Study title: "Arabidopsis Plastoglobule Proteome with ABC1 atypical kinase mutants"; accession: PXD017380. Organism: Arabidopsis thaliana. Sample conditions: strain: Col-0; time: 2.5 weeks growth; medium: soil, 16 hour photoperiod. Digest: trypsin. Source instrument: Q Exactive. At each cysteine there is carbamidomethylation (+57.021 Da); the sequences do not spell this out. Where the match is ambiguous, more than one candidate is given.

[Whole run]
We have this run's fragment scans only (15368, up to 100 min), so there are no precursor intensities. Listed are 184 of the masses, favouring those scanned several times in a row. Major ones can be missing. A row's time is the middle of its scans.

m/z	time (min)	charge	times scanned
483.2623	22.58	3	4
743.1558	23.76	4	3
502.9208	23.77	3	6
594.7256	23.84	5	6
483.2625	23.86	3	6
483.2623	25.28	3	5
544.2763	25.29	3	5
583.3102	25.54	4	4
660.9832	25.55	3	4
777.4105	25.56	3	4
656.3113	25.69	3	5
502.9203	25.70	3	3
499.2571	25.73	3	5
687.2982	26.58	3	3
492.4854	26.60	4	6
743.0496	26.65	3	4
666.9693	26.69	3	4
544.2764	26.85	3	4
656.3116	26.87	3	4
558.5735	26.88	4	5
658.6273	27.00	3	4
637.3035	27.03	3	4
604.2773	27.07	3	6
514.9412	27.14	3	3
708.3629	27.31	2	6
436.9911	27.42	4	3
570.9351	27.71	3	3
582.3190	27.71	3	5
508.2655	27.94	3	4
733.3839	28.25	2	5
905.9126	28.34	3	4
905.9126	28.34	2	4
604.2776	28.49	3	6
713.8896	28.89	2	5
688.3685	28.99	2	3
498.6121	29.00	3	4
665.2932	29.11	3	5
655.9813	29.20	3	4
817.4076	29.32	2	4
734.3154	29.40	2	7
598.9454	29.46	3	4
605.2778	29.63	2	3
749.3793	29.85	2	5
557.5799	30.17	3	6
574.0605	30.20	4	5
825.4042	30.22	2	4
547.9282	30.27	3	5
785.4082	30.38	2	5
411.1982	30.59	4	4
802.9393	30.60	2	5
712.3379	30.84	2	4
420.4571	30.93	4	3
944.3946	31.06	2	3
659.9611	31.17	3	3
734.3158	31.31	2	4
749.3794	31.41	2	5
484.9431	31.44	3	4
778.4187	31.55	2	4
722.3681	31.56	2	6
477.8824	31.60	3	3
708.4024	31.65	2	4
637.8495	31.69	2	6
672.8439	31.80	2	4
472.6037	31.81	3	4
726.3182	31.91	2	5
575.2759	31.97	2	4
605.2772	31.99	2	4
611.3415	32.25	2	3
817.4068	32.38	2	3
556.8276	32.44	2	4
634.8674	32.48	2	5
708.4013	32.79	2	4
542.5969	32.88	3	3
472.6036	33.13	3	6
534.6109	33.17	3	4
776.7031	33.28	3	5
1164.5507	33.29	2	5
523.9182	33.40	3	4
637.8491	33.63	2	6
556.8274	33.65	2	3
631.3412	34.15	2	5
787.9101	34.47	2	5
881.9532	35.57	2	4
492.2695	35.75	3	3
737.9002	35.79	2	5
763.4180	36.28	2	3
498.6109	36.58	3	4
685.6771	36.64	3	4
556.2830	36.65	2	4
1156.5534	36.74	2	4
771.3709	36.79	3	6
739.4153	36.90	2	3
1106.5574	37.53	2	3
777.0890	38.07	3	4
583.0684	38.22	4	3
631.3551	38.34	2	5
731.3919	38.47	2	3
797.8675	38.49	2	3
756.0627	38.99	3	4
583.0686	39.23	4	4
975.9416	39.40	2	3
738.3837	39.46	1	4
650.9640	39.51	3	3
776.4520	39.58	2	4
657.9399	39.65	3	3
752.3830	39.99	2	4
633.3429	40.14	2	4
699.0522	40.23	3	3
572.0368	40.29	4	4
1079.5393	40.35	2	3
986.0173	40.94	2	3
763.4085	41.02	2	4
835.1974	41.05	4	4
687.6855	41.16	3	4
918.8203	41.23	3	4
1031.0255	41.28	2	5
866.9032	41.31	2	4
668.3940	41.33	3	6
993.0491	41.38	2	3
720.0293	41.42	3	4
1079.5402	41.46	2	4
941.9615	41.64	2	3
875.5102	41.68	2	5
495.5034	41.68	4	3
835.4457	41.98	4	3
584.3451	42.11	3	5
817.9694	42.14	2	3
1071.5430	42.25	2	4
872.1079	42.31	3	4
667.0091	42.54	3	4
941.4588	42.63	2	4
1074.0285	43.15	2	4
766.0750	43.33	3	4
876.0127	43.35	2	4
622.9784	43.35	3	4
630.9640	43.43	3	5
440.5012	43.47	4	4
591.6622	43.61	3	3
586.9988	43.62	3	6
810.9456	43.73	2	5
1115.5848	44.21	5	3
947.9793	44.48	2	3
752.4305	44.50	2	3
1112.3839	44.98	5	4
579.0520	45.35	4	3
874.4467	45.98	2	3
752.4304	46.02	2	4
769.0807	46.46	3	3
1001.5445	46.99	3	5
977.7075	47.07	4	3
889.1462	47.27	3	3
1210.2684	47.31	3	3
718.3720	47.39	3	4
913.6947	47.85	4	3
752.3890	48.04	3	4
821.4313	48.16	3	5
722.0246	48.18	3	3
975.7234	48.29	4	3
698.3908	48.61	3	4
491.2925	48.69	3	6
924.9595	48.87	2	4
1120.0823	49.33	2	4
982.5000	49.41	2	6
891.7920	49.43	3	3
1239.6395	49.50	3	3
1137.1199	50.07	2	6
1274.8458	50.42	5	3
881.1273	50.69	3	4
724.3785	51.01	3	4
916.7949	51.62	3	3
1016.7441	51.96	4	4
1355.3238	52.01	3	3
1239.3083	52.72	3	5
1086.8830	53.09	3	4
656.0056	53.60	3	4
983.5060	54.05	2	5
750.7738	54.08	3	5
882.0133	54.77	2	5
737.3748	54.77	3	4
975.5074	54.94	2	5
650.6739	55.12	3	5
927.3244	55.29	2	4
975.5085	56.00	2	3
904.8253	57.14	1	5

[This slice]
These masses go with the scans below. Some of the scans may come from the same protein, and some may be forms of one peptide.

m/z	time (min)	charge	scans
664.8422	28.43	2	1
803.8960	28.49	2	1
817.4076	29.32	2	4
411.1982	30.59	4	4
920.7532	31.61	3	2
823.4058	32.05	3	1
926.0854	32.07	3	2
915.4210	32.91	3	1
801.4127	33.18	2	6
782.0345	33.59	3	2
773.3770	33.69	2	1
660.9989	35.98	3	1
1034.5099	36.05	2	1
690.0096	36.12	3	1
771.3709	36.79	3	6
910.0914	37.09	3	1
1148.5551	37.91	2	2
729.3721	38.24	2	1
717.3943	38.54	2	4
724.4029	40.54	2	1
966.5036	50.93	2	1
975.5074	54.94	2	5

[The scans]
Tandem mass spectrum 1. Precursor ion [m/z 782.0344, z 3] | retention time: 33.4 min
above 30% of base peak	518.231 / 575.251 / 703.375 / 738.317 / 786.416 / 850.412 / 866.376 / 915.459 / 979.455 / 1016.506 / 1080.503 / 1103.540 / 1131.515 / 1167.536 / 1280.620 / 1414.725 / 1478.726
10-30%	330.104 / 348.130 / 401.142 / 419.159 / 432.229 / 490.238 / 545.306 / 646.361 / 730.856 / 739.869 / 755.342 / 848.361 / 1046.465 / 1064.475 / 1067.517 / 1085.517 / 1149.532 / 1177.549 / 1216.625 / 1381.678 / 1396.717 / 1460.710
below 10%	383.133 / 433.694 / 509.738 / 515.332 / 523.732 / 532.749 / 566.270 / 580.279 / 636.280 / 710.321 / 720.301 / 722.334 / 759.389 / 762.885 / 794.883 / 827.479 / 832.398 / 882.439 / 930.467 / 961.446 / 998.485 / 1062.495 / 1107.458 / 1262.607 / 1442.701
Ions assigned:
545.306: y4
646.361: y5
703.375: y6
850.412: y7
979.455: y8
1080.503: y9
1167.536: y10
1280.620: y11
1381.678: y12
1478.726: y13
739.869: y13^2
419.159: b4
518.231: b5
575.251: b6
738.317: b7
866.376: b8
1064.475: b10
1177.549: b11
786.416: y7-CH4SO
832.398: y7-H2O
915.459: y8-CH4SO
961.446: y8-H2O
1016.506: y9-CH4SO
1062.495: y9-H2O
1103.540: y10-CH4SO
1149.532: y10-H2O
1216.625: y11-CH4SO
1262.607: y11-H2O
1414.725: y13-CH4SO
1460.710: y13-H2O
730.856: y13-H2O^2
794.883: y14-H2O^2
720.301: b7-H2O
848.361: b8-H2O
1046.465: b10-H2O
490.238: a5
710.321: a7
Suggested sequence: M[+31.9898]PSAVGYQPTLSTEM[+15.9949]GTLQER - 0.85
Protein: ATP synthase subunit beta, chloroplastic (atpB, P19366)

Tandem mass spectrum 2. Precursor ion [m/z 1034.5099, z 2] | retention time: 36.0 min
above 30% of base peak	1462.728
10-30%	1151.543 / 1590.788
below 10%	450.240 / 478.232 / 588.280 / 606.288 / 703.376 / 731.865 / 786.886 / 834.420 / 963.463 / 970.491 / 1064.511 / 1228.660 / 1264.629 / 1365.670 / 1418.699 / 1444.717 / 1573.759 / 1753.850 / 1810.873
Ions assigned:
703.376: y6
834.420: y7
963.463: y8
1064.511: y9
1151.543: y10
1264.629: y11
1365.670: y12
1462.728: y13
731.865: y13^2
1590.788: y14
1753.850: y15
1810.873: y16
478.232: b5
606.288: b6
1444.717: y13-H2O
1573.759: y14-NH3
786.886: y14-H2O^2
588.280: b6-H2O
450.240: a5
Suggested sequence: SAVGYQPTLSTEMGTLQER - 0.99
Protein: ATP synthase subunit beta, chloroplastic (atpB, P19366)

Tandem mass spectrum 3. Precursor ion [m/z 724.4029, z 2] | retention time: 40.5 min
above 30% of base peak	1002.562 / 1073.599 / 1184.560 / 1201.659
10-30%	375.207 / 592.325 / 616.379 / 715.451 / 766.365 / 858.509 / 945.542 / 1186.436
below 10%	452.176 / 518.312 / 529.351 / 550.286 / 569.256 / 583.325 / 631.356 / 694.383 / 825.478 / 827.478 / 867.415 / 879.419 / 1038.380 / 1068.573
Ions assigned:
529.351: y5
616.379: y6
715.451: y7
858.509: y8
945.542: y9
1002.562: y10
1073.599: y11
1201.659: y12
375.207: b3
592.325: y12-H2O^2
Suggested sequence: FVQAGSE[+14.0157]VSALLGR - 0.90
Protein: ATP synthase subunit beta, chloroplastic (atpB, P19366)

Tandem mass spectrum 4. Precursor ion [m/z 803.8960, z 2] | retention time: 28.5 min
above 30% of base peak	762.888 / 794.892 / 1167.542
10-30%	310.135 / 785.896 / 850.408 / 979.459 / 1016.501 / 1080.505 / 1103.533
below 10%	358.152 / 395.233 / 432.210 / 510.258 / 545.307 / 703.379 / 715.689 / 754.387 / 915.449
Relative to scan 1, this peptide measures about 737.30 Da lighter. The peaks in common include that scan's y4, y6, y7, y8, y9 and y10.
Ions assigned:
545.307: y4
703.379: y6
850.408: y7
979.459: y8
1080.505: y9
1167.542: y10
1016.501: y9-CH4SO
1103.533: y10-CH4SO
510.258: b5-NH3
794.892: precursor-H2O^2
Suggested sequence: QPTLSTEM[+15.9949]GTLQER - 0.90
Protein: ATP synthase subunit beta, chloroplastic (atpB, P19366)

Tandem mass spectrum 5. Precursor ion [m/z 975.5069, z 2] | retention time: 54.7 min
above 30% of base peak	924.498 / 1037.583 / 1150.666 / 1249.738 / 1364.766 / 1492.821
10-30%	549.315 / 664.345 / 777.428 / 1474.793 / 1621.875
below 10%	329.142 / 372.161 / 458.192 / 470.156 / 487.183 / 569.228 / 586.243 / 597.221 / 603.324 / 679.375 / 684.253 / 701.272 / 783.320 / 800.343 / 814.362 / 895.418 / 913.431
Ions assigned:
549.315: y4
664.345: y5
777.428: y6
924.498: y7
1037.583: y8
1150.666: y9
1249.738: y10
1364.766: y11
1492.821: y12
1621.875: y13
329.142: b3
458.192: b4
586.243: b5
701.272: b6
800.343: b7
913.431: b8
1474.793: y12-H2O
569.228: b5-NH3
684.253: b6-NH3
783.320: b7-NH3
895.418: b8-H2O
487.183: NEQD internal
Suggested sequence: DVNEQDVLLFIDNIFR - 0.99
Protein: ATP synthase subunit beta, chloroplastic (atpB, P19366)

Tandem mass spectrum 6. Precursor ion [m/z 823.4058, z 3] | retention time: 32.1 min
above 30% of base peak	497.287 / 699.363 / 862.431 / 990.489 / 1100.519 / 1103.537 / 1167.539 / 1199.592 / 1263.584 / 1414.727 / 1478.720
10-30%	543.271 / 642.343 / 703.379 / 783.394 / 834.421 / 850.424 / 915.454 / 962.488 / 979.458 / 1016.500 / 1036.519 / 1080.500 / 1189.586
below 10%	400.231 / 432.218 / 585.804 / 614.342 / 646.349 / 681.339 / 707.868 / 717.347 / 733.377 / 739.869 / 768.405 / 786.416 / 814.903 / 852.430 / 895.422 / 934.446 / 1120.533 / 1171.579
Compared with scan 4, the neutral mass is about 861.42 Da heavier. Recurring here: that scan's y6, y7, y8, y9 and y10.
Ions assigned:
432.218: y3
646.349: y5
703.379: y6
850.424: y7
979.458: y8
1080.500: y9
1167.539: y10
1478.720: y13
739.869: y13^2
543.271: b5
642.343: b6
699.363: b7
862.431: b8
990.489: b9
786.416: y7-CH4SO
915.454: y8-CH4SO
1016.500: y9-CH4SO
1103.537: y10-CH4SO
1263.584: y11-NH3
1414.727: y13-CH4SO
707.868: y13-CH4SO^2
1171.579: b11-NH3
585.804: b11-H2O^2
962.488: a9
Suggested sequence: RMPSAVGYQPTLSTEM[+15.9949]GTLQER - 0.99
Protein: ATP synthase subunit beta, chloroplastic (atpB, P19366)

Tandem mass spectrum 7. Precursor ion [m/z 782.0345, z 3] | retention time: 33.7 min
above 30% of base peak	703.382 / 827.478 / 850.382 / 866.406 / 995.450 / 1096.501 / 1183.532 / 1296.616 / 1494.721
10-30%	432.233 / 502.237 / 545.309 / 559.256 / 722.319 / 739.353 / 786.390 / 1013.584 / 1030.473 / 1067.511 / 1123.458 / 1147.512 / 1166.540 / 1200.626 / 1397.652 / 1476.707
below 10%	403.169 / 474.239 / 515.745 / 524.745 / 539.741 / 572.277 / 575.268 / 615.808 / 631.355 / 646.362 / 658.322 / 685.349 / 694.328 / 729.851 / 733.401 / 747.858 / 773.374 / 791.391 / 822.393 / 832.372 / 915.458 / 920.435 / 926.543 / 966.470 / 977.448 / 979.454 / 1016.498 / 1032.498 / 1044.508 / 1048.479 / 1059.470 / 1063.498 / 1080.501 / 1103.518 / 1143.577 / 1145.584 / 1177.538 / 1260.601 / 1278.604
The same precursor as scan 1 and at about the same time. A modification may sit on another residue here, which would move the fragments between the two sites. Shared peaks include scan 1's y4, y5 and y6.
Ions assigned:
545.309: y4
646.362: y5
703.382: y6
866.406: y7
995.450: y8
1096.501: y9
1183.532: y10
1296.616: y11
1397.652: y12
1494.721: y13
747.858: y13^2
403.169: b4
502.237: b5
559.256: b6
722.319: b7
850.382: b8
1048.479: b10
977.448: y8-H2O
539.741: y9-H2O^2
1278.604: y11-H2O
1476.707: y13-H2O
739.353: y13-NH3^2
658.322: b7-CH4SO
832.372: b8-H2O
1030.473: b10-H2O
474.239: a5
694.328: a7
Suggested sequence: M[+15.9949]PSAVGYQPTLSTEM[+31.9898]GTLQER - 0.85
Protein: ATP synthase subunit beta, chloroplastic (atpB, P19366)

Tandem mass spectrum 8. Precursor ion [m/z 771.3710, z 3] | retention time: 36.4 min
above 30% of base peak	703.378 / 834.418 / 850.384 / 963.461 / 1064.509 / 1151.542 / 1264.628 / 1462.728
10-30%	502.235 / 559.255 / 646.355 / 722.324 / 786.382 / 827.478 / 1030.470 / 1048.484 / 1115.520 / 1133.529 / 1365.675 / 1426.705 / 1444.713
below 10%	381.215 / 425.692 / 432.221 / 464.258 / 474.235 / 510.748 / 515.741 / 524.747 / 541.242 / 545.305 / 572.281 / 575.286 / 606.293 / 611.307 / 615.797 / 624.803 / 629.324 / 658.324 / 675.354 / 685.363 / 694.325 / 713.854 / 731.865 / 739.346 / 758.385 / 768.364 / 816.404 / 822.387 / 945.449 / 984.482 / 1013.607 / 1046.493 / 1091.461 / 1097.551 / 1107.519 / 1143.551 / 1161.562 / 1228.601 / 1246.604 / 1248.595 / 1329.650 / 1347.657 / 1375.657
Relative to scan 1, the neutral mass is about 31.99 Da lighter. The peaks in common include scan 1's y4, y5 and y6.
Ions assigned:
432.221: y3
545.305: y4
646.355: y5
703.378: y6
834.418: y7
963.461: y8
1064.509: y9
1151.542: y10
1264.628: y11
1365.675: y12
1462.728: y13
731.865: y13^2
502.235: b5
559.255: b6
722.324: b7
850.384: b8
1048.484: b10
1161.562: b11
1248.595: b12
629.324: y5-NH3
685.363: y6-H2O
816.404: y7-H2O
945.449: y8-H2O
1046.493: y9-H2O
1133.529: y10-H2O
1246.604: y11-H2O
1347.657: y12-H2O
1444.713: y13-H2O
541.242: b6-H2O
658.324: b7-CH4SO
786.382: b8-CH4SO
984.482: b10-CH4SO
1030.470: b10-H2O
1143.551: b11-H2O
694.325: a7
822.387: a8
575.286: PSAVGY internal
Suggested sequence: M[+15.9949]PSAVGYQPTLSTEMGTLQER - 0.99
Protein: ATP synthase subunit beta, chloroplastic (atpB, P19366)

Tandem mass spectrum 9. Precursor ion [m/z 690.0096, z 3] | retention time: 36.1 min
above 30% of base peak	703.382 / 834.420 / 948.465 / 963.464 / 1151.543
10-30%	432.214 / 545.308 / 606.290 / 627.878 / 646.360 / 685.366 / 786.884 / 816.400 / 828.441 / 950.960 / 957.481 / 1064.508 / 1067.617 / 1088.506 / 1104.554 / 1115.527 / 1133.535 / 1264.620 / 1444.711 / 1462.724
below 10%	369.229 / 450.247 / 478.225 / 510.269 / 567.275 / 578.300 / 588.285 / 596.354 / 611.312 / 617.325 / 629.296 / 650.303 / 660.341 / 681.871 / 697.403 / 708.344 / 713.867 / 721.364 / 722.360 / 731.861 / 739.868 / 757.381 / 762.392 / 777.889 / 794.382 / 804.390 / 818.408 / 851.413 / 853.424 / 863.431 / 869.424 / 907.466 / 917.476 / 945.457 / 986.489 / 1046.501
Same neutral mass as scan 2, at another charge and at about the same time. Recurring here: that scan's y6, y7, y8, y9, y10, y11, y13 and y13^2.
Ions assigned:
432.214: y3
545.308: y4
646.360: y5
703.382: y6
834.420: y7
963.464: y8
1064.508: y9
1151.543: y10
1264.620: y11
1462.724: y13
731.861: y13^2
478.225: b5
606.290: b6
804.390: b8
917.476: b9
685.366: y6-H2O
816.400: y7-H2O
945.457: y8-H2O
1046.501: y9-H2O
1133.535: y10-H2O
567.275: y10-H2O^2
1444.711: y13-H2O
786.884: y14-H2O^2
588.285: b6-H2O
986.489: b10-H2O
Suggested sequence: SAVGYQPTLSTEMGTLQER - 0.99
Protein: ATP synthase subunit beta, chloroplastic (atpB, P19366)

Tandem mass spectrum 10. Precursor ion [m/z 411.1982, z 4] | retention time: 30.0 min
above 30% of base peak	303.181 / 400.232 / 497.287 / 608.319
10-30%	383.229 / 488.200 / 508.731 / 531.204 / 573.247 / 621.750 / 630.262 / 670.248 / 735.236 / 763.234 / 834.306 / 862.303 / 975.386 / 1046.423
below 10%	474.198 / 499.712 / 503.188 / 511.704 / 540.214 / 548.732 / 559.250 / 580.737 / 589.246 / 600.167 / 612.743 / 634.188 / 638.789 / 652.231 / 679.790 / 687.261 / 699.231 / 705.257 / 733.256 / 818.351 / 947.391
Ions assigned:
303.181: y3
400.232: y4
497.287: y5
548.732: y10^2
630.262: y11^2
679.790: y12^2
511.704: y9-NH3^2
540.214: y10-NH3^2
621.750: y11-NH3^2
Suggested sequence: VALVYGQM[+15.9949]NEPPGAR, carrying an aluminium ion in place of three protons (+23.958 Da) at an undetermined site - 0.40
Protein: ATP synthase subunit beta, chloroplastic (atpB, P19366), if the peptide is right

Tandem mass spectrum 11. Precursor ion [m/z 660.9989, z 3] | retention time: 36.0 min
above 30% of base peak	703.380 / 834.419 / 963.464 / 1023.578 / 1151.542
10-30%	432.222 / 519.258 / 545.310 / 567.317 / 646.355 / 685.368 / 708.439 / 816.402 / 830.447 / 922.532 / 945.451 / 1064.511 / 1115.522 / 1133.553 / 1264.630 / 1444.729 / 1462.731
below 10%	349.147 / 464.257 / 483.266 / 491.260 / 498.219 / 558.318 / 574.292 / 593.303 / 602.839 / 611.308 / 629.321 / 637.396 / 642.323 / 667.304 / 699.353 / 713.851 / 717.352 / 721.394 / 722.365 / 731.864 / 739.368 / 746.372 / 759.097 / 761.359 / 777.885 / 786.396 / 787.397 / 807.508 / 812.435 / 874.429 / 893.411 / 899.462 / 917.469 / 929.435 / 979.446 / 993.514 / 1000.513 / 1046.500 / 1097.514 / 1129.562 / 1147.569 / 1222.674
Against scan 2, this peptide measures about 87.03 Da lighter. Recurring here: scan 2's y6, y7, y8, y9, y10, y11, y13 and y13^2. Shifted by that mass: that scan's b6 to 519.258 (b5 here).
Ions assigned:
432.222: y3
545.310: y4
646.355: y5
703.380: y6
834.419: y7
963.464: y8
1064.511: y9
1151.542: y10
1264.630: y11
1462.731: y13
731.864: y13^2
519.258: b5
717.352: b7
830.447: b8
917.469: b9
1147.569: b11
629.321: y5-NH3
685.368: y6-H2O
816.402: y7-H2O
945.451: y8-H2O
1046.500: y9-H2O
1444.729: y13-H2O
699.353: b7-H2O
812.435: b8-H2O
899.462: b9-H2O
1000.513: b10-H2O
1129.562: b11-H2O
Suggested sequence: AVGYQPTLSTEMGTLQER - 0.99
Protein: ATP synthase subunit beta, chloroplastic (atpB, P19366)

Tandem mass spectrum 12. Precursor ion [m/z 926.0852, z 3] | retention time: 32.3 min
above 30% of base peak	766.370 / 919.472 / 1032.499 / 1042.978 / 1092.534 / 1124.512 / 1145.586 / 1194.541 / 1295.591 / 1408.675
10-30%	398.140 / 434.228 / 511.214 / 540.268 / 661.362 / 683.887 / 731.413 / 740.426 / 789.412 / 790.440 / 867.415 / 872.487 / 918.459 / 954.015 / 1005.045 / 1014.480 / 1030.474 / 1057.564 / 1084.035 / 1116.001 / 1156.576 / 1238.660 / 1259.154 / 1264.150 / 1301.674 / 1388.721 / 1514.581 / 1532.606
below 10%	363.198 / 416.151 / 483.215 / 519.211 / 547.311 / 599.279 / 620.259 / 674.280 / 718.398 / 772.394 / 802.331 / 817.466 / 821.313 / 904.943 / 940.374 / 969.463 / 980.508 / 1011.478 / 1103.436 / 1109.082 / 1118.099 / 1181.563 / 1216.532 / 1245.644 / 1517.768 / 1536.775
Ions assigned:
434.228: y4
547.311: y5
661.362: y6
789.412: y7
918.459: y8
1032.499: y9
1145.586: y10
1301.674: y12
1388.721: y13
1517.768: y14
904.943: y16^2
969.463: y17^2
1042.978: y18^2
1124.512: y19^2
1295.591: y22^2
1532.606: b13
772.394: y7-NH3
1014.480: y9-H2O
1116.001: y19-NH3^2
511.214: b5-H2O
674.280: b6-H2O
821.313: b7-H2O
1514.581: b13-H2O
Suggested sequence: EGNDLYM[+15.9949]EM[+31.9898]KESGVINEQNLAESK - 0.45; else EGNDLYM[+15.9949]EM[+31.9898]KESGVINEQNIAESK - 0.45
The sequence fits with Ile and with Leu.
Protein: ATP synthase subunit beta, chloroplastic (atpB, P19366)

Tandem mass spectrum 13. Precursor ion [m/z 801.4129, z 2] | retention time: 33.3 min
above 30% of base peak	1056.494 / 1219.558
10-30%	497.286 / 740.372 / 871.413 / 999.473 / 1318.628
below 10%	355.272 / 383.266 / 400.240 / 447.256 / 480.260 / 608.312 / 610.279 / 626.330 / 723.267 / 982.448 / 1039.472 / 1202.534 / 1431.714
Ions assigned:
497.286: y5
626.330: y6
740.372: y7
871.413: y8
999.473: y9
1056.494: y10
1219.558: y11
610.279: y11^2
1318.628: y12
1431.714: y13
383.266: b4
480.260: y5-NH3
608.312: y6-H2O
982.448: y9-NH3
1039.472: y10-NH3
1202.534: y11-NH3
355.272: a4
Suggested sequence: VALVYGQMNEPPGAR - 0.99
Protein: ATP synthase subunit beta, chloroplastic (atpB, P19366)

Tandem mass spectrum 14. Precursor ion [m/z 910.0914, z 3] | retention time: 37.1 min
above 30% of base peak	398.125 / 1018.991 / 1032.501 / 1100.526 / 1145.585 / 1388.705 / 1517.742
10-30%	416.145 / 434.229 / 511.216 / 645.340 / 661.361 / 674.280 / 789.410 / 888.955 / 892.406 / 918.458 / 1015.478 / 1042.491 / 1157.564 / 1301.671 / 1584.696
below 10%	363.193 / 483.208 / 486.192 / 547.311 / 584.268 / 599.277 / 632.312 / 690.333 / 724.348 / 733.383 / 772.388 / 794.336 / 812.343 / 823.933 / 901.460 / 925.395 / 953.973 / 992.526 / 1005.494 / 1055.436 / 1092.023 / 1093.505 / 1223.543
Ions assigned:
363.193: y3
434.229: y4
547.311: y5
661.361: y6
789.410: y7
918.458: y8
1032.501: y9
1145.585: y10
1301.671: y12
1388.705: y13
1517.742: y14
888.955: y16^2
1018.991: y18^2
1100.526: y19^2
416.145: b4
772.388: y7-NH3
1015.478: y9-NH3
1092.023: y19-NH3^2
398.125: b4-H2O
511.216: b5-H2O
674.280: b6-H2O
Suggested sequence: EGNDLYMEMKESGVINEQNLAESK - 0.50; else EGNDLYMEMKESGVINEQNIAESK - 0.50
The sequence fits with Ile and with Leu.
Protein: ATP synthase subunit beta, chloroplastic (atpB, P19366)

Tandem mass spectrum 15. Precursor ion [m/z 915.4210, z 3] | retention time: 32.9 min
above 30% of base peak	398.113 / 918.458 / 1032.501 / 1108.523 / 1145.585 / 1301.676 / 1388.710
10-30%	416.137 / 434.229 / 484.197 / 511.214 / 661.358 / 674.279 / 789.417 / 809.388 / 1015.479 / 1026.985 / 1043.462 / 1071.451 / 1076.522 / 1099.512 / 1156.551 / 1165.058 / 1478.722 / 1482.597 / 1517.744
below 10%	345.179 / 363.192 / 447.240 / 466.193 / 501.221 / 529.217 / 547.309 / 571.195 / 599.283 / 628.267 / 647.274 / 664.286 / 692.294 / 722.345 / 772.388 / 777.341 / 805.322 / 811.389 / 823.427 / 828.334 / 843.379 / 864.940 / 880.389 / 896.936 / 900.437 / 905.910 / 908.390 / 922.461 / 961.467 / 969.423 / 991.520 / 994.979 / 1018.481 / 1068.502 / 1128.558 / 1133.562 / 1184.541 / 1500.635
Ions assigned:
363.192: y3
434.229: y4
547.309: y5
661.358: y6
789.417: y7
918.458: y8
1032.501: y9
1145.585: y10
1301.676: y12
1388.710: y13
1517.744: y14
823.427: y15^2
896.936: y16^2
961.467: y17^2
1026.985: y18^2
1108.523: y19^2
1165.058: y20^2
416.137: b4
529.217: b5
692.294: b6
345.179: y3-H2O
772.388: y7-NH3
900.437: y8-H2O
1015.479: y9-NH3
1128.558: y10-NH3
864.940: y16-CH4SO^2
1018.481: y18-NH3^2
1076.522: y19-CH4SO^2
1099.512: y19-H2O^2
1156.551: y20-NH3^2
511.214: b5-H2O
674.279: b6-H2O
805.322: b7-H2O
1482.597: b13-H2O
969.423: b17-H2O^2
571.195: YMEM[+15.9949] internal
Suggested sequence: EGNDLYMEM[+15.9949]KESGVINEQNLAESK - 0.50; else EGNDLYMEM[+15.9949]KESGVINEQNIAESK - 0.50
The sequence fits with Ile and with Leu.
Protein: ATP synthase subunit beta, chloroplastic (atpB, P19366)

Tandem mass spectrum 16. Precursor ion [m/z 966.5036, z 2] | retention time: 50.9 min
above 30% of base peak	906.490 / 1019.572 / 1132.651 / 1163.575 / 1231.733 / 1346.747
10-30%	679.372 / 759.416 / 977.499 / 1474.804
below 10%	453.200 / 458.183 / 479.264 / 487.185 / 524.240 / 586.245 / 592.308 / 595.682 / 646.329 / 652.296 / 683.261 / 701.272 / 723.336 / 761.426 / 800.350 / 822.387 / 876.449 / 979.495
Relative to scan 5, the neutral mass is about 18.01 Da lighter. Recurring here: that scan's b4, b5, b6 and b7. Moved by the same mass: scan 5's y5 to 646.329, y6 to 759.416, y7 to 906.490, y8 to 1019.572, y9 to 1132.651.
Ions assigned:
646.329: y5
759.416: y6
906.490: y7
1019.572: y8
1132.651: y9
1231.733: y10
1346.747: y11
1474.804: y12
458.183: b4
586.245: b5
701.272: b6
800.350: b7
683.261: b6-H2O
Suggested sequence: DVNEQDVLLFID[-18.0106]NIFR - 0.80
Protein: ATP synthase subunit beta, chloroplastic (atpB, P19366), if the peptide is right

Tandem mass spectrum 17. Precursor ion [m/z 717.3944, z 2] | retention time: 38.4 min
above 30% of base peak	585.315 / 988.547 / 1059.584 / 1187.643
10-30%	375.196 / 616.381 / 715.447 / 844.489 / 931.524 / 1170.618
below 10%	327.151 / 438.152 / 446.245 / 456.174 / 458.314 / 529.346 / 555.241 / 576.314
Compared with scan 3, the neutral mass is about 14.02 Da lighter. Recurring here: scan 3's y5, y6 and y7. Shifted by that mass: scan 3's y8 to 844.489, y9 to 931.524, y10 to 988.547, y11 to 1059.584, y12 to 1187.643.
Ions assigned:
458.314: y4
529.346: y5
616.381: y6
715.447: y7
844.489: y8
931.524: y9
988.547: y10
1059.584: y11
1187.643: y12
375.196: b3
446.245: b4
1170.618: y12-NH3
585.315: y12-H2O^2
Suggested sequence: FVQAGSEVSALLGR - 0.99
Protein: ATP synthase subunit beta, chloroplastic (atpB, P19366)

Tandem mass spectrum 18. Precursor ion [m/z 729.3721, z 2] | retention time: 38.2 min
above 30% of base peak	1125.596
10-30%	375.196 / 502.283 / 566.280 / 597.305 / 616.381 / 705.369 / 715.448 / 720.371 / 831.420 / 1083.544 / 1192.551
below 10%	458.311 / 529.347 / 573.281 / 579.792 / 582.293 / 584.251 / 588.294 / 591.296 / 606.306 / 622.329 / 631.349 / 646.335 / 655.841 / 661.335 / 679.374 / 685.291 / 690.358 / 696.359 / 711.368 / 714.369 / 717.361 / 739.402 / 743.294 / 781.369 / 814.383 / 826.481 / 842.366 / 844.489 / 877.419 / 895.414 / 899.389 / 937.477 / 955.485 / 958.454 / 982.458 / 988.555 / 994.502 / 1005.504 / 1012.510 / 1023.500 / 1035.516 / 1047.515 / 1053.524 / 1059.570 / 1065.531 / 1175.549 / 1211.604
Relative to scan 17, this peptide measures about 23.96 Da heavier. The peaks in common include scan 17's y4, y5, y6 and y7. Shifted by that mass: that scan's y9 to 955.485, y10 to 1012.510, y11 to 1083.544, y12 to 1211.604.
Ions assigned:
458.311: y4
529.347: y5
616.381: y6
715.448: y7
955.485: y9
1012.510: y10
1083.544: y11
1211.604: y12
606.306: y12^2
655.841: y13^2
743.294: b7
842.366: b8
937.477: y9-H2O
994.502: y10-H2O
1065.531: y11-H2O
597.305: y12-H2O^2
720.371: precursor-H2O^2
Suggested sequence: FVQAGSEVSALLGR with an aluminium ion in place of three protons (+23.958 Da); the site is not settled - 0.90
Protein: ATP synthase subunit beta, chloroplastic (atpB, P19366)

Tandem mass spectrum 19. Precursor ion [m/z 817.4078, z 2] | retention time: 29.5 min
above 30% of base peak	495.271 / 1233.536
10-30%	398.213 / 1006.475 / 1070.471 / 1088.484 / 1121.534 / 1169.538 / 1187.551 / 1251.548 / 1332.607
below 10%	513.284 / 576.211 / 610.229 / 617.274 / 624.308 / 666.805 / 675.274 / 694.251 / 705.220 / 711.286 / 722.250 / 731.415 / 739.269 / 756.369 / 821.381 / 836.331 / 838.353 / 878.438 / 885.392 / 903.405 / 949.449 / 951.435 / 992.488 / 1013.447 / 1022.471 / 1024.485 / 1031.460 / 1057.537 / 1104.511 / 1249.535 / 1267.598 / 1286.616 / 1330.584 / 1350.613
Against scan 13, the neutral mass is about 31.99 Da heavier. Moved by the same mass: that scan's y8 to 903.405, y9 to 1031.460, y10 to 1088.484, y11 to 1251.548, y12 to 1350.613.
Ions assigned:
513.284: y5
756.369: y7
903.405: y8
1031.460: y9
1088.484: y10
1251.548: y11
1350.613: y12
731.415: b7
878.438: b8
992.488: b9
1121.534: b10
624.308: y6-H2O
885.392: y8-H2O
1013.447: y9-H2O
1024.485: y10-CH4SO
1070.471: y10-H2O
1187.551: y11-CH4SO
1233.536: y11-H2O
617.274: y11-H2O^2
1286.616: y12-CH4SO
1332.607: y12-H2O
666.805: y12-H2O^2
1057.537: b10-CH4SO
1104.511: b10-NH3
Suggested sequence: VALVYGQM[+15.9949]NEPP[+15.9949]GAR - 0.70
Protein: ATP synthase subunit beta, chloroplastic (atpB, P19366), if the peptide is right

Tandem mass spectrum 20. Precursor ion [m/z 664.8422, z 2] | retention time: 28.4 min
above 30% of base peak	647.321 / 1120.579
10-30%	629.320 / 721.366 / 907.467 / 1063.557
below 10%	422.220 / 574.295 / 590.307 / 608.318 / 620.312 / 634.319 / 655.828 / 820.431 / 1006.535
Ions assigned:
574.295: y6
721.366: y7
820.431: y8
907.467: y9
1006.535: y10
1063.557: y11
1120.579: y12
629.320: y13^2
422.220: b5
608.318: b7
620.312: y13-H2O^2
590.307: b7-H2O
Suggested sequence: AHGGVSVFGGVGER - 0.99
Protein: ATP synthase subunit beta, chloroplastic (atpB, P19366)

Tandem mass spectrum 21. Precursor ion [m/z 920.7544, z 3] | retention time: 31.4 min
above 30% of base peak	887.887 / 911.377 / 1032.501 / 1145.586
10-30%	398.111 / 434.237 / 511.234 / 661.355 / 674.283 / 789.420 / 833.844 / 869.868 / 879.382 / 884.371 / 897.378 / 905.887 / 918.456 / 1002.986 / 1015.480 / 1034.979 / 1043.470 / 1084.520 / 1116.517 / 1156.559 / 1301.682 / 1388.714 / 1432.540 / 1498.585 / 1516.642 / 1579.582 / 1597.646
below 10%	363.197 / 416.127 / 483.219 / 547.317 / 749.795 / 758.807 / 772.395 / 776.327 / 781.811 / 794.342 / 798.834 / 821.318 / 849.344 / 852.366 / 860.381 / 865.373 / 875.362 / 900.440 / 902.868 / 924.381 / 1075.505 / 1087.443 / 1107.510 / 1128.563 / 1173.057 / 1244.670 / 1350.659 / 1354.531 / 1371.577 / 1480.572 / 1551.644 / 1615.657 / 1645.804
Ions assigned:
547.317: y5
661.355: y6
789.420: y7
918.456: y8
1032.501: y9
1145.586: y10
1244.670: y11
1301.682: y12
1388.714: y13
1034.979: y18^2
1116.517: y19^2
1173.057: y20^2
758.807: b13^2
1615.657: b14
772.395: y7-NH3
900.440: y8-H2O
1015.480: y9-NH3
1128.563: y10-NH3
1002.986: y18-CH4SO^2
1084.520: y19-CH4SO^2
1107.510: y19-H2O^2
674.283: b6-H2O
821.318: b7-H2O
1354.531: b11-H2O
1498.585: b13-H2O
749.795: b13-H2O^2
1597.646: b14-H2O
Suggested sequence: EGNDLYM[+15.9949]EM[+15.9949]KESGVINEQNLAESK - 0.50; else EGNDLYM[+15.9949]EM[+15.9949]KESGVINEQNIAESK - 0.50
The sequence fits with Ile and with Leu.
Protein: ATP synthase subunit beta, chloroplastic (atpB, P19366)

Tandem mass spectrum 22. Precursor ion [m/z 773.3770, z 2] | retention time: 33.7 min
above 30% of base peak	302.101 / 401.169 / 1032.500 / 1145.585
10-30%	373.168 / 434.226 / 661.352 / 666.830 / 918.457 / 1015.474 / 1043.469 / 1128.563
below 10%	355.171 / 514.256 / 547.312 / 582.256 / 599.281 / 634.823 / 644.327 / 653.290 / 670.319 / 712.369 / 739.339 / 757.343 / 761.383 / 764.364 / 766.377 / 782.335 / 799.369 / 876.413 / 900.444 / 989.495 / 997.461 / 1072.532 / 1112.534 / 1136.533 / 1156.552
Ions assigned:
434.226: y4
547.312: y5
661.352: y6
918.457: y8
1032.500: y9
1145.585: y10
302.101: b3
401.169: b4
514.256: b5
757.343: b7
1112.534: b10
644.327: y6-NH3
900.444: y8-H2O
1015.474: y9-NH3
1128.563: y10-NH3
739.339: b7-H2O
764.364: precursor-H2O^2
Suggested sequence: [+27.9949]-ESGVINEQNLAESK - 0.45; else [+27.9949]-ESGVINEQNIAESK - 0.45
The sequence fits with Ile and with Leu.
Protein: ATP synthase subunit beta, chloroplastic (atpB, P19366)

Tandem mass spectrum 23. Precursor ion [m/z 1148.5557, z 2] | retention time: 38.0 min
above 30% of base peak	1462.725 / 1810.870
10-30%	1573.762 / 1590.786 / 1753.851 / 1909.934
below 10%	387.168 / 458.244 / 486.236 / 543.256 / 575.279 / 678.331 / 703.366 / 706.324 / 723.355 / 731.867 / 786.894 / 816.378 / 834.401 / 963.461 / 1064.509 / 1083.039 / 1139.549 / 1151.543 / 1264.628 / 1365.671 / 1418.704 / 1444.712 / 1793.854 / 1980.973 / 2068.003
Compared with scan 8, the neutral mass is about 15.99 Da lighter. Recurring here: that scan's y6, y8, y9, y10, y11, y12, y13 and y13^2. Moved by the same mass: that scan's b5 to 486.236, b6 to 543.256, b7 to 706.324.
Ions assigned:
703.366: y6
963.461: y8
1064.509: y9
1151.543: y10
1264.628: y11
1365.671: y12
1462.725: y13
731.867: y13^2
1590.786: y14
1753.851: y15
1810.870: y16
1909.934: y17
1980.973: y18
2068.003: y19
1083.039: y20^2
387.168: b4
486.236: b5
543.256: b6
706.324: b7
1444.712: y13-H2O
723.355: y13-NH3^2
1573.762: y14-NH3
786.894: y14-H2O^2
1793.854: y16-NH3
816.378: b8-H2O
458.244: a5
678.331: a7
1139.549: precursor-H2O^2
575.279: PSAVGY internal
Suggested sequence: MPSAVGYQPTLSTEMGTLQER - 0.99
Protein: ATP synthase subunit beta, chloroplastic (atpB, P19366)

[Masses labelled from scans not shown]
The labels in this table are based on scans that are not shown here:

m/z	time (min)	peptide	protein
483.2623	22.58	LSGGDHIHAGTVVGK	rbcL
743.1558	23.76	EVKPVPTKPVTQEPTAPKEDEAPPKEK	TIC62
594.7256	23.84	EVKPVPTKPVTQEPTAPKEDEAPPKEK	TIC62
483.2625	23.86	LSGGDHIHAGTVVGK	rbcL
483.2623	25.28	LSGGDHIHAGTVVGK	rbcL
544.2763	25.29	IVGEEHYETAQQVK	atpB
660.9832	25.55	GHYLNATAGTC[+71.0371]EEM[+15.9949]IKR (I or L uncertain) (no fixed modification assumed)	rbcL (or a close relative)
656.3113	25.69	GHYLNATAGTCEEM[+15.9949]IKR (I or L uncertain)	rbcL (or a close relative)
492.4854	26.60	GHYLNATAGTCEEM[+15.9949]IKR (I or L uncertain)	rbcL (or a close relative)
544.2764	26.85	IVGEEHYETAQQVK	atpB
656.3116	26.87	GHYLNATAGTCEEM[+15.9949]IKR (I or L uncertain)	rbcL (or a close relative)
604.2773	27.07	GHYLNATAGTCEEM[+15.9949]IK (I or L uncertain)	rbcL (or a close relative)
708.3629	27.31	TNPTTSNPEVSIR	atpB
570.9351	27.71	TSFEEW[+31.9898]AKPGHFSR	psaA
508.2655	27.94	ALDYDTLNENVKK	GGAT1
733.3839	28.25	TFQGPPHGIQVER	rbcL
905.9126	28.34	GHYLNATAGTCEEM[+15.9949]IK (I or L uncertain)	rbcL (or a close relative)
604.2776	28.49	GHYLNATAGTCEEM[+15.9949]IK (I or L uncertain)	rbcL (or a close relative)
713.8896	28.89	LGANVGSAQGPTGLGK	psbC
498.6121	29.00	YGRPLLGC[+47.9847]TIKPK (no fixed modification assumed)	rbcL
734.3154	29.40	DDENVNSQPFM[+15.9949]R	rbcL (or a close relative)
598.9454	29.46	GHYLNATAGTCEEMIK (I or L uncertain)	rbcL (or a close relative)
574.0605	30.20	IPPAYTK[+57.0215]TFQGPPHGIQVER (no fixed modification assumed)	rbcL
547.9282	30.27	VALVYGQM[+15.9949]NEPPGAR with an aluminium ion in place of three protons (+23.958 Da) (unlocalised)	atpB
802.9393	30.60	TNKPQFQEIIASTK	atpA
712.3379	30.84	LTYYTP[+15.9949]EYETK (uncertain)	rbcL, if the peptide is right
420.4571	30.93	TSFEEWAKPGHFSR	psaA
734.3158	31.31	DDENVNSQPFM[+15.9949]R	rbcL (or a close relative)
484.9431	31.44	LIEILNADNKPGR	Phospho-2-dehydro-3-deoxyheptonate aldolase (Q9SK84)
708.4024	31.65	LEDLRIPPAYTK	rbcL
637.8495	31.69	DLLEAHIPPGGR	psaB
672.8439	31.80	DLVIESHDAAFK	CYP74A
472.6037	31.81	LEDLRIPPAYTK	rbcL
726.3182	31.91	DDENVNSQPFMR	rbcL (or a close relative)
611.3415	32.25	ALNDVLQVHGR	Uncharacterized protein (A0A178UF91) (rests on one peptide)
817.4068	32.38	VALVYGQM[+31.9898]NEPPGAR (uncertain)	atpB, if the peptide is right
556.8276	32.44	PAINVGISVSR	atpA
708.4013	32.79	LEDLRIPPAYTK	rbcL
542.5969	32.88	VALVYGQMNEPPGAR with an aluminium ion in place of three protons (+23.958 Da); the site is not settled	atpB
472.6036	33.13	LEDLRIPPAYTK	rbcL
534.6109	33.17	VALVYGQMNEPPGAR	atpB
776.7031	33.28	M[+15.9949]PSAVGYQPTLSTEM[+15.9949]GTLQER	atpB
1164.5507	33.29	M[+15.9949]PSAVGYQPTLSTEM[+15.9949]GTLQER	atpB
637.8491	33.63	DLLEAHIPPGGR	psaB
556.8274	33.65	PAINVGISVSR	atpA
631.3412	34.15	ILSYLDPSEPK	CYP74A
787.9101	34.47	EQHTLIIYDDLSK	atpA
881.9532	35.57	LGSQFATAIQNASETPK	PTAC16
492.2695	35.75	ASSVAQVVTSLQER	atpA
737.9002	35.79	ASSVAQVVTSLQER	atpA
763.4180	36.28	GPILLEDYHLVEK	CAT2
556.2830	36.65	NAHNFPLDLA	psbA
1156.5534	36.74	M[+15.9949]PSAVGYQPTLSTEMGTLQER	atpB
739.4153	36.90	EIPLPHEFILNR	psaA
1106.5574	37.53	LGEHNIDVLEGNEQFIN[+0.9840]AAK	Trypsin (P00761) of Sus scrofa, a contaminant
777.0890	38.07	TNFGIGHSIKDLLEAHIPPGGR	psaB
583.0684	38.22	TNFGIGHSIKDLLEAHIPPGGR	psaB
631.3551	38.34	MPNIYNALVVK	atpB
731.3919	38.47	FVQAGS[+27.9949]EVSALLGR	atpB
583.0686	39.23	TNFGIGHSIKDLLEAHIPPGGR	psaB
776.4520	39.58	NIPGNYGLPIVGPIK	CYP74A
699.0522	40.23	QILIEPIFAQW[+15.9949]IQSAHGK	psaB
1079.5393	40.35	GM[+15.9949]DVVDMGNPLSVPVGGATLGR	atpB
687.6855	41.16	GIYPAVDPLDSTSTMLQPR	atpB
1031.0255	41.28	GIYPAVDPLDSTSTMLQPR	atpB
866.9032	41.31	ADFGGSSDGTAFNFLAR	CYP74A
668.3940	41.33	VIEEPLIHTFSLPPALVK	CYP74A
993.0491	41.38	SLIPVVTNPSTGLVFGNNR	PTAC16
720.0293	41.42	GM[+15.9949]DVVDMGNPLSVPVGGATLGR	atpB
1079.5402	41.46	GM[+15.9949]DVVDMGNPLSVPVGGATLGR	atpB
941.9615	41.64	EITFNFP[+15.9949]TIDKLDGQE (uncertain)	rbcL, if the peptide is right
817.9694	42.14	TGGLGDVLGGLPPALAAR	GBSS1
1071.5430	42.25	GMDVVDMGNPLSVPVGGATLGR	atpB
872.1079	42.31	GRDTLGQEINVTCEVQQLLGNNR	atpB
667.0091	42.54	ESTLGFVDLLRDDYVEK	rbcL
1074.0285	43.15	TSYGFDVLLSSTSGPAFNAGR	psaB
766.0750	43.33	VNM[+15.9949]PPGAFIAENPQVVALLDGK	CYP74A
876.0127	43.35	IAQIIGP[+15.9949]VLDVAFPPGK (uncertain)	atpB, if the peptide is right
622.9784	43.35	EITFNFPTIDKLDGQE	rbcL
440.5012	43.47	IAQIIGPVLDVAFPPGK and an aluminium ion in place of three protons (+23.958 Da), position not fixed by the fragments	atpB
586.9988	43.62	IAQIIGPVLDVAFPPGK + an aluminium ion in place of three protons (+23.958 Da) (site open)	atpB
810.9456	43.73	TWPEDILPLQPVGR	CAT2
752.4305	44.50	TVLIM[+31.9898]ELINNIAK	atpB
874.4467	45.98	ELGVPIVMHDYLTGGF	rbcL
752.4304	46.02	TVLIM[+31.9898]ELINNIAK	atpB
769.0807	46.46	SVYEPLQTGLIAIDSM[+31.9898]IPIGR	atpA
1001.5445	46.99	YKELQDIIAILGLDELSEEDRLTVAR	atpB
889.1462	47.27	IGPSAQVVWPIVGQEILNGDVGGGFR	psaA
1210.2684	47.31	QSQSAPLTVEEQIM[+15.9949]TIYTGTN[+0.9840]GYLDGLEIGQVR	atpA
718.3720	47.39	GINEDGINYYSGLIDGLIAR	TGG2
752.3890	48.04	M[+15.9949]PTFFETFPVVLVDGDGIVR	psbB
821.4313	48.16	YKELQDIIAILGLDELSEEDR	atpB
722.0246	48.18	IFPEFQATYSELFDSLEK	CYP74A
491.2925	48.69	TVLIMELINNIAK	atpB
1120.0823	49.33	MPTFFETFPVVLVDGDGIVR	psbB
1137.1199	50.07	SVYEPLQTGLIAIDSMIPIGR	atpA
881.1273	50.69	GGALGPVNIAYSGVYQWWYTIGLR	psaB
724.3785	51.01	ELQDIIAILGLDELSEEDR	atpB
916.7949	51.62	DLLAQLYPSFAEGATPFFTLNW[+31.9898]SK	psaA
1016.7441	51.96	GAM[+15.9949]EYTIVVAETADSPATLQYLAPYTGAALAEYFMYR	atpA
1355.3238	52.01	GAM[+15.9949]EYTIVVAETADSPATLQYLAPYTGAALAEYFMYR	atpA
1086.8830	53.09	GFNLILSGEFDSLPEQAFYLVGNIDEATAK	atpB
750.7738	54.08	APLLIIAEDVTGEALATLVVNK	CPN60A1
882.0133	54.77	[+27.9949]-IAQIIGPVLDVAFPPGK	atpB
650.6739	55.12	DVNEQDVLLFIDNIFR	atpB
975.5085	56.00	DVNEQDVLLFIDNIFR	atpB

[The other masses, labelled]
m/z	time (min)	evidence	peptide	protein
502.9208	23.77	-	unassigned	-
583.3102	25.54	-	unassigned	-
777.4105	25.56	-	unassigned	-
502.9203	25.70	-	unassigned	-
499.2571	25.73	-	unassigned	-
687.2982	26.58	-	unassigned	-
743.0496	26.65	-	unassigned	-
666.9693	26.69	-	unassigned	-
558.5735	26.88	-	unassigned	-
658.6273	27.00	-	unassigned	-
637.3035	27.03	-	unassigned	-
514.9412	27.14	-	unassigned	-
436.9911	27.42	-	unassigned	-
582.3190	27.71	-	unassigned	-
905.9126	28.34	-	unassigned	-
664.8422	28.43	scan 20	AHGGVSVFGGVGER	atpB
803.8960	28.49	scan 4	QPTLSTEM[+15.9949]GTLQER	atpB
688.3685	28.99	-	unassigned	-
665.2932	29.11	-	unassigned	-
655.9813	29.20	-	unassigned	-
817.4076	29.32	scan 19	VALVYGQM[+15.9949]NEPP[+15.9949]GAR (uncertain)	atpB, if the peptide is right
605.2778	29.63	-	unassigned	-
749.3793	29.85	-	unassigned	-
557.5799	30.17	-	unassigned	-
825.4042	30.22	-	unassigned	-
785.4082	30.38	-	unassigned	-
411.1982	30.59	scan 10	VALVYGQM[+15.9949]NEPPGAR + an aluminium ion in place of three protons (+23.958 Da) (site open) (only a guess)	atpB, if the peptide is right
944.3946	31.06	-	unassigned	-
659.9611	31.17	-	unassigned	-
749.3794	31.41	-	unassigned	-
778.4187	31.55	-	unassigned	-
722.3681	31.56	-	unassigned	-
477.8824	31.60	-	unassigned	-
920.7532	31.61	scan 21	EGNDLYM[+15.9949]EM[+15.9949]KESGVINEQNLAESK (I or L uncertain)	atpB
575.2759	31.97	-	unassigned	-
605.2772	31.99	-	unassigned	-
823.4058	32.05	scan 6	RMPSAVGYQPTLSTEM[+15.9949]GTLQER	atpB
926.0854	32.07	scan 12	EGNDLYM[+15.9949]EM[+31.9898]KESGVINEQNLAESK (I or L uncertain)	atpB
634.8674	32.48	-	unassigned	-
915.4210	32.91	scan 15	EGNDLYMEM[+15.9949]KESGVINEQNLAESK (I or L uncertain)	atpB
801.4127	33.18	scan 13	VALVYGQMNEPPGAR	atpB
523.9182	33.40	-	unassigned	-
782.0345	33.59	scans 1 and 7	M[+31.9898]PSAVGYQPTLSTEM[+15.9949]GTLQER	atpB
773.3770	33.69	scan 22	[+27.9949]-ESGVINEQNLAESK (I or L uncertain)	atpB
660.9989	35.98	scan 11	AVGYQPTLSTEMGTLQER	atpB
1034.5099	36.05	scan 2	SAVGYQPTLSTEMGTLQER	atpB
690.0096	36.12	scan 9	SAVGYQPTLSTEMGTLQER	atpB
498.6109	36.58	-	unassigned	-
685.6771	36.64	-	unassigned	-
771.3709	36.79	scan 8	M[+15.9949]PSAVGYQPTLSTEMGTLQER	atpB
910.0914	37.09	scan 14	EGNDLYMEMKESGVINEQNLAESK (I or L uncertain)	atpB
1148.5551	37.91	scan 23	MPSAVGYQPTLSTEMGTLQER	atpB
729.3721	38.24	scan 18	FVQAGSEVSALLGR with an aluminium ion in place of three protons (+23.958 Da) (unlocalised)	atpB
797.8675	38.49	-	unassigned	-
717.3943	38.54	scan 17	FVQAGSEVSALLGR	atpB
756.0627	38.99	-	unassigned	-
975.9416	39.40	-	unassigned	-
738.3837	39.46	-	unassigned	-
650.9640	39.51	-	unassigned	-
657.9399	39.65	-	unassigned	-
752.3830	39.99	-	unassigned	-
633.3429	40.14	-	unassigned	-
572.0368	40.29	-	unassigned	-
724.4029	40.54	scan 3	FVQAGSE[+14.0157]VSALLGR	atpB
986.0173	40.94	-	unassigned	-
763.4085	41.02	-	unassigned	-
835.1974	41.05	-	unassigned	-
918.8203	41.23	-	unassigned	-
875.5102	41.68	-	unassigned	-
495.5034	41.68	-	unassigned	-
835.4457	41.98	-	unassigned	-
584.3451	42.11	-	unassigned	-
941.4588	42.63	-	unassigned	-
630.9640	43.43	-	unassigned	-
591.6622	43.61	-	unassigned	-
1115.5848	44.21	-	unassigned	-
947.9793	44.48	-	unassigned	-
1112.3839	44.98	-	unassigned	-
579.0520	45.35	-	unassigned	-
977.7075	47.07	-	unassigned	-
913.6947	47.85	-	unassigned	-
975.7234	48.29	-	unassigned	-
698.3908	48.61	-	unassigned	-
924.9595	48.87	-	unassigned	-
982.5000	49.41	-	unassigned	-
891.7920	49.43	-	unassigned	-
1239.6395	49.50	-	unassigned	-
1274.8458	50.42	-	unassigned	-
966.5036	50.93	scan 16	DVNEQDVLLFID[-18.0106]NIFR (uncertain)	atpB, if the peptide is right
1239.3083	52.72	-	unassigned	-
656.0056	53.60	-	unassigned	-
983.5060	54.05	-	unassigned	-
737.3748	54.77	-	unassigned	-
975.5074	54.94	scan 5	DVNEQDVLLFIDNIFR	atpB
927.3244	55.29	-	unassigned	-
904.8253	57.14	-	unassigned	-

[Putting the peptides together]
- Scans 1, 2, 3, 4, 5, 6, 7, 8, 9, 11, 12, 13, 14, 15, 17, 18, 20, 21, 22 and 23: 11 peptides of ATP synthase subunit beta, chloroplastic (atpB, P19366). These scans cover residues 192-205, 208-246 and 262-312 of its 498 residues. Scans 10, 16 and 19 may belong here too.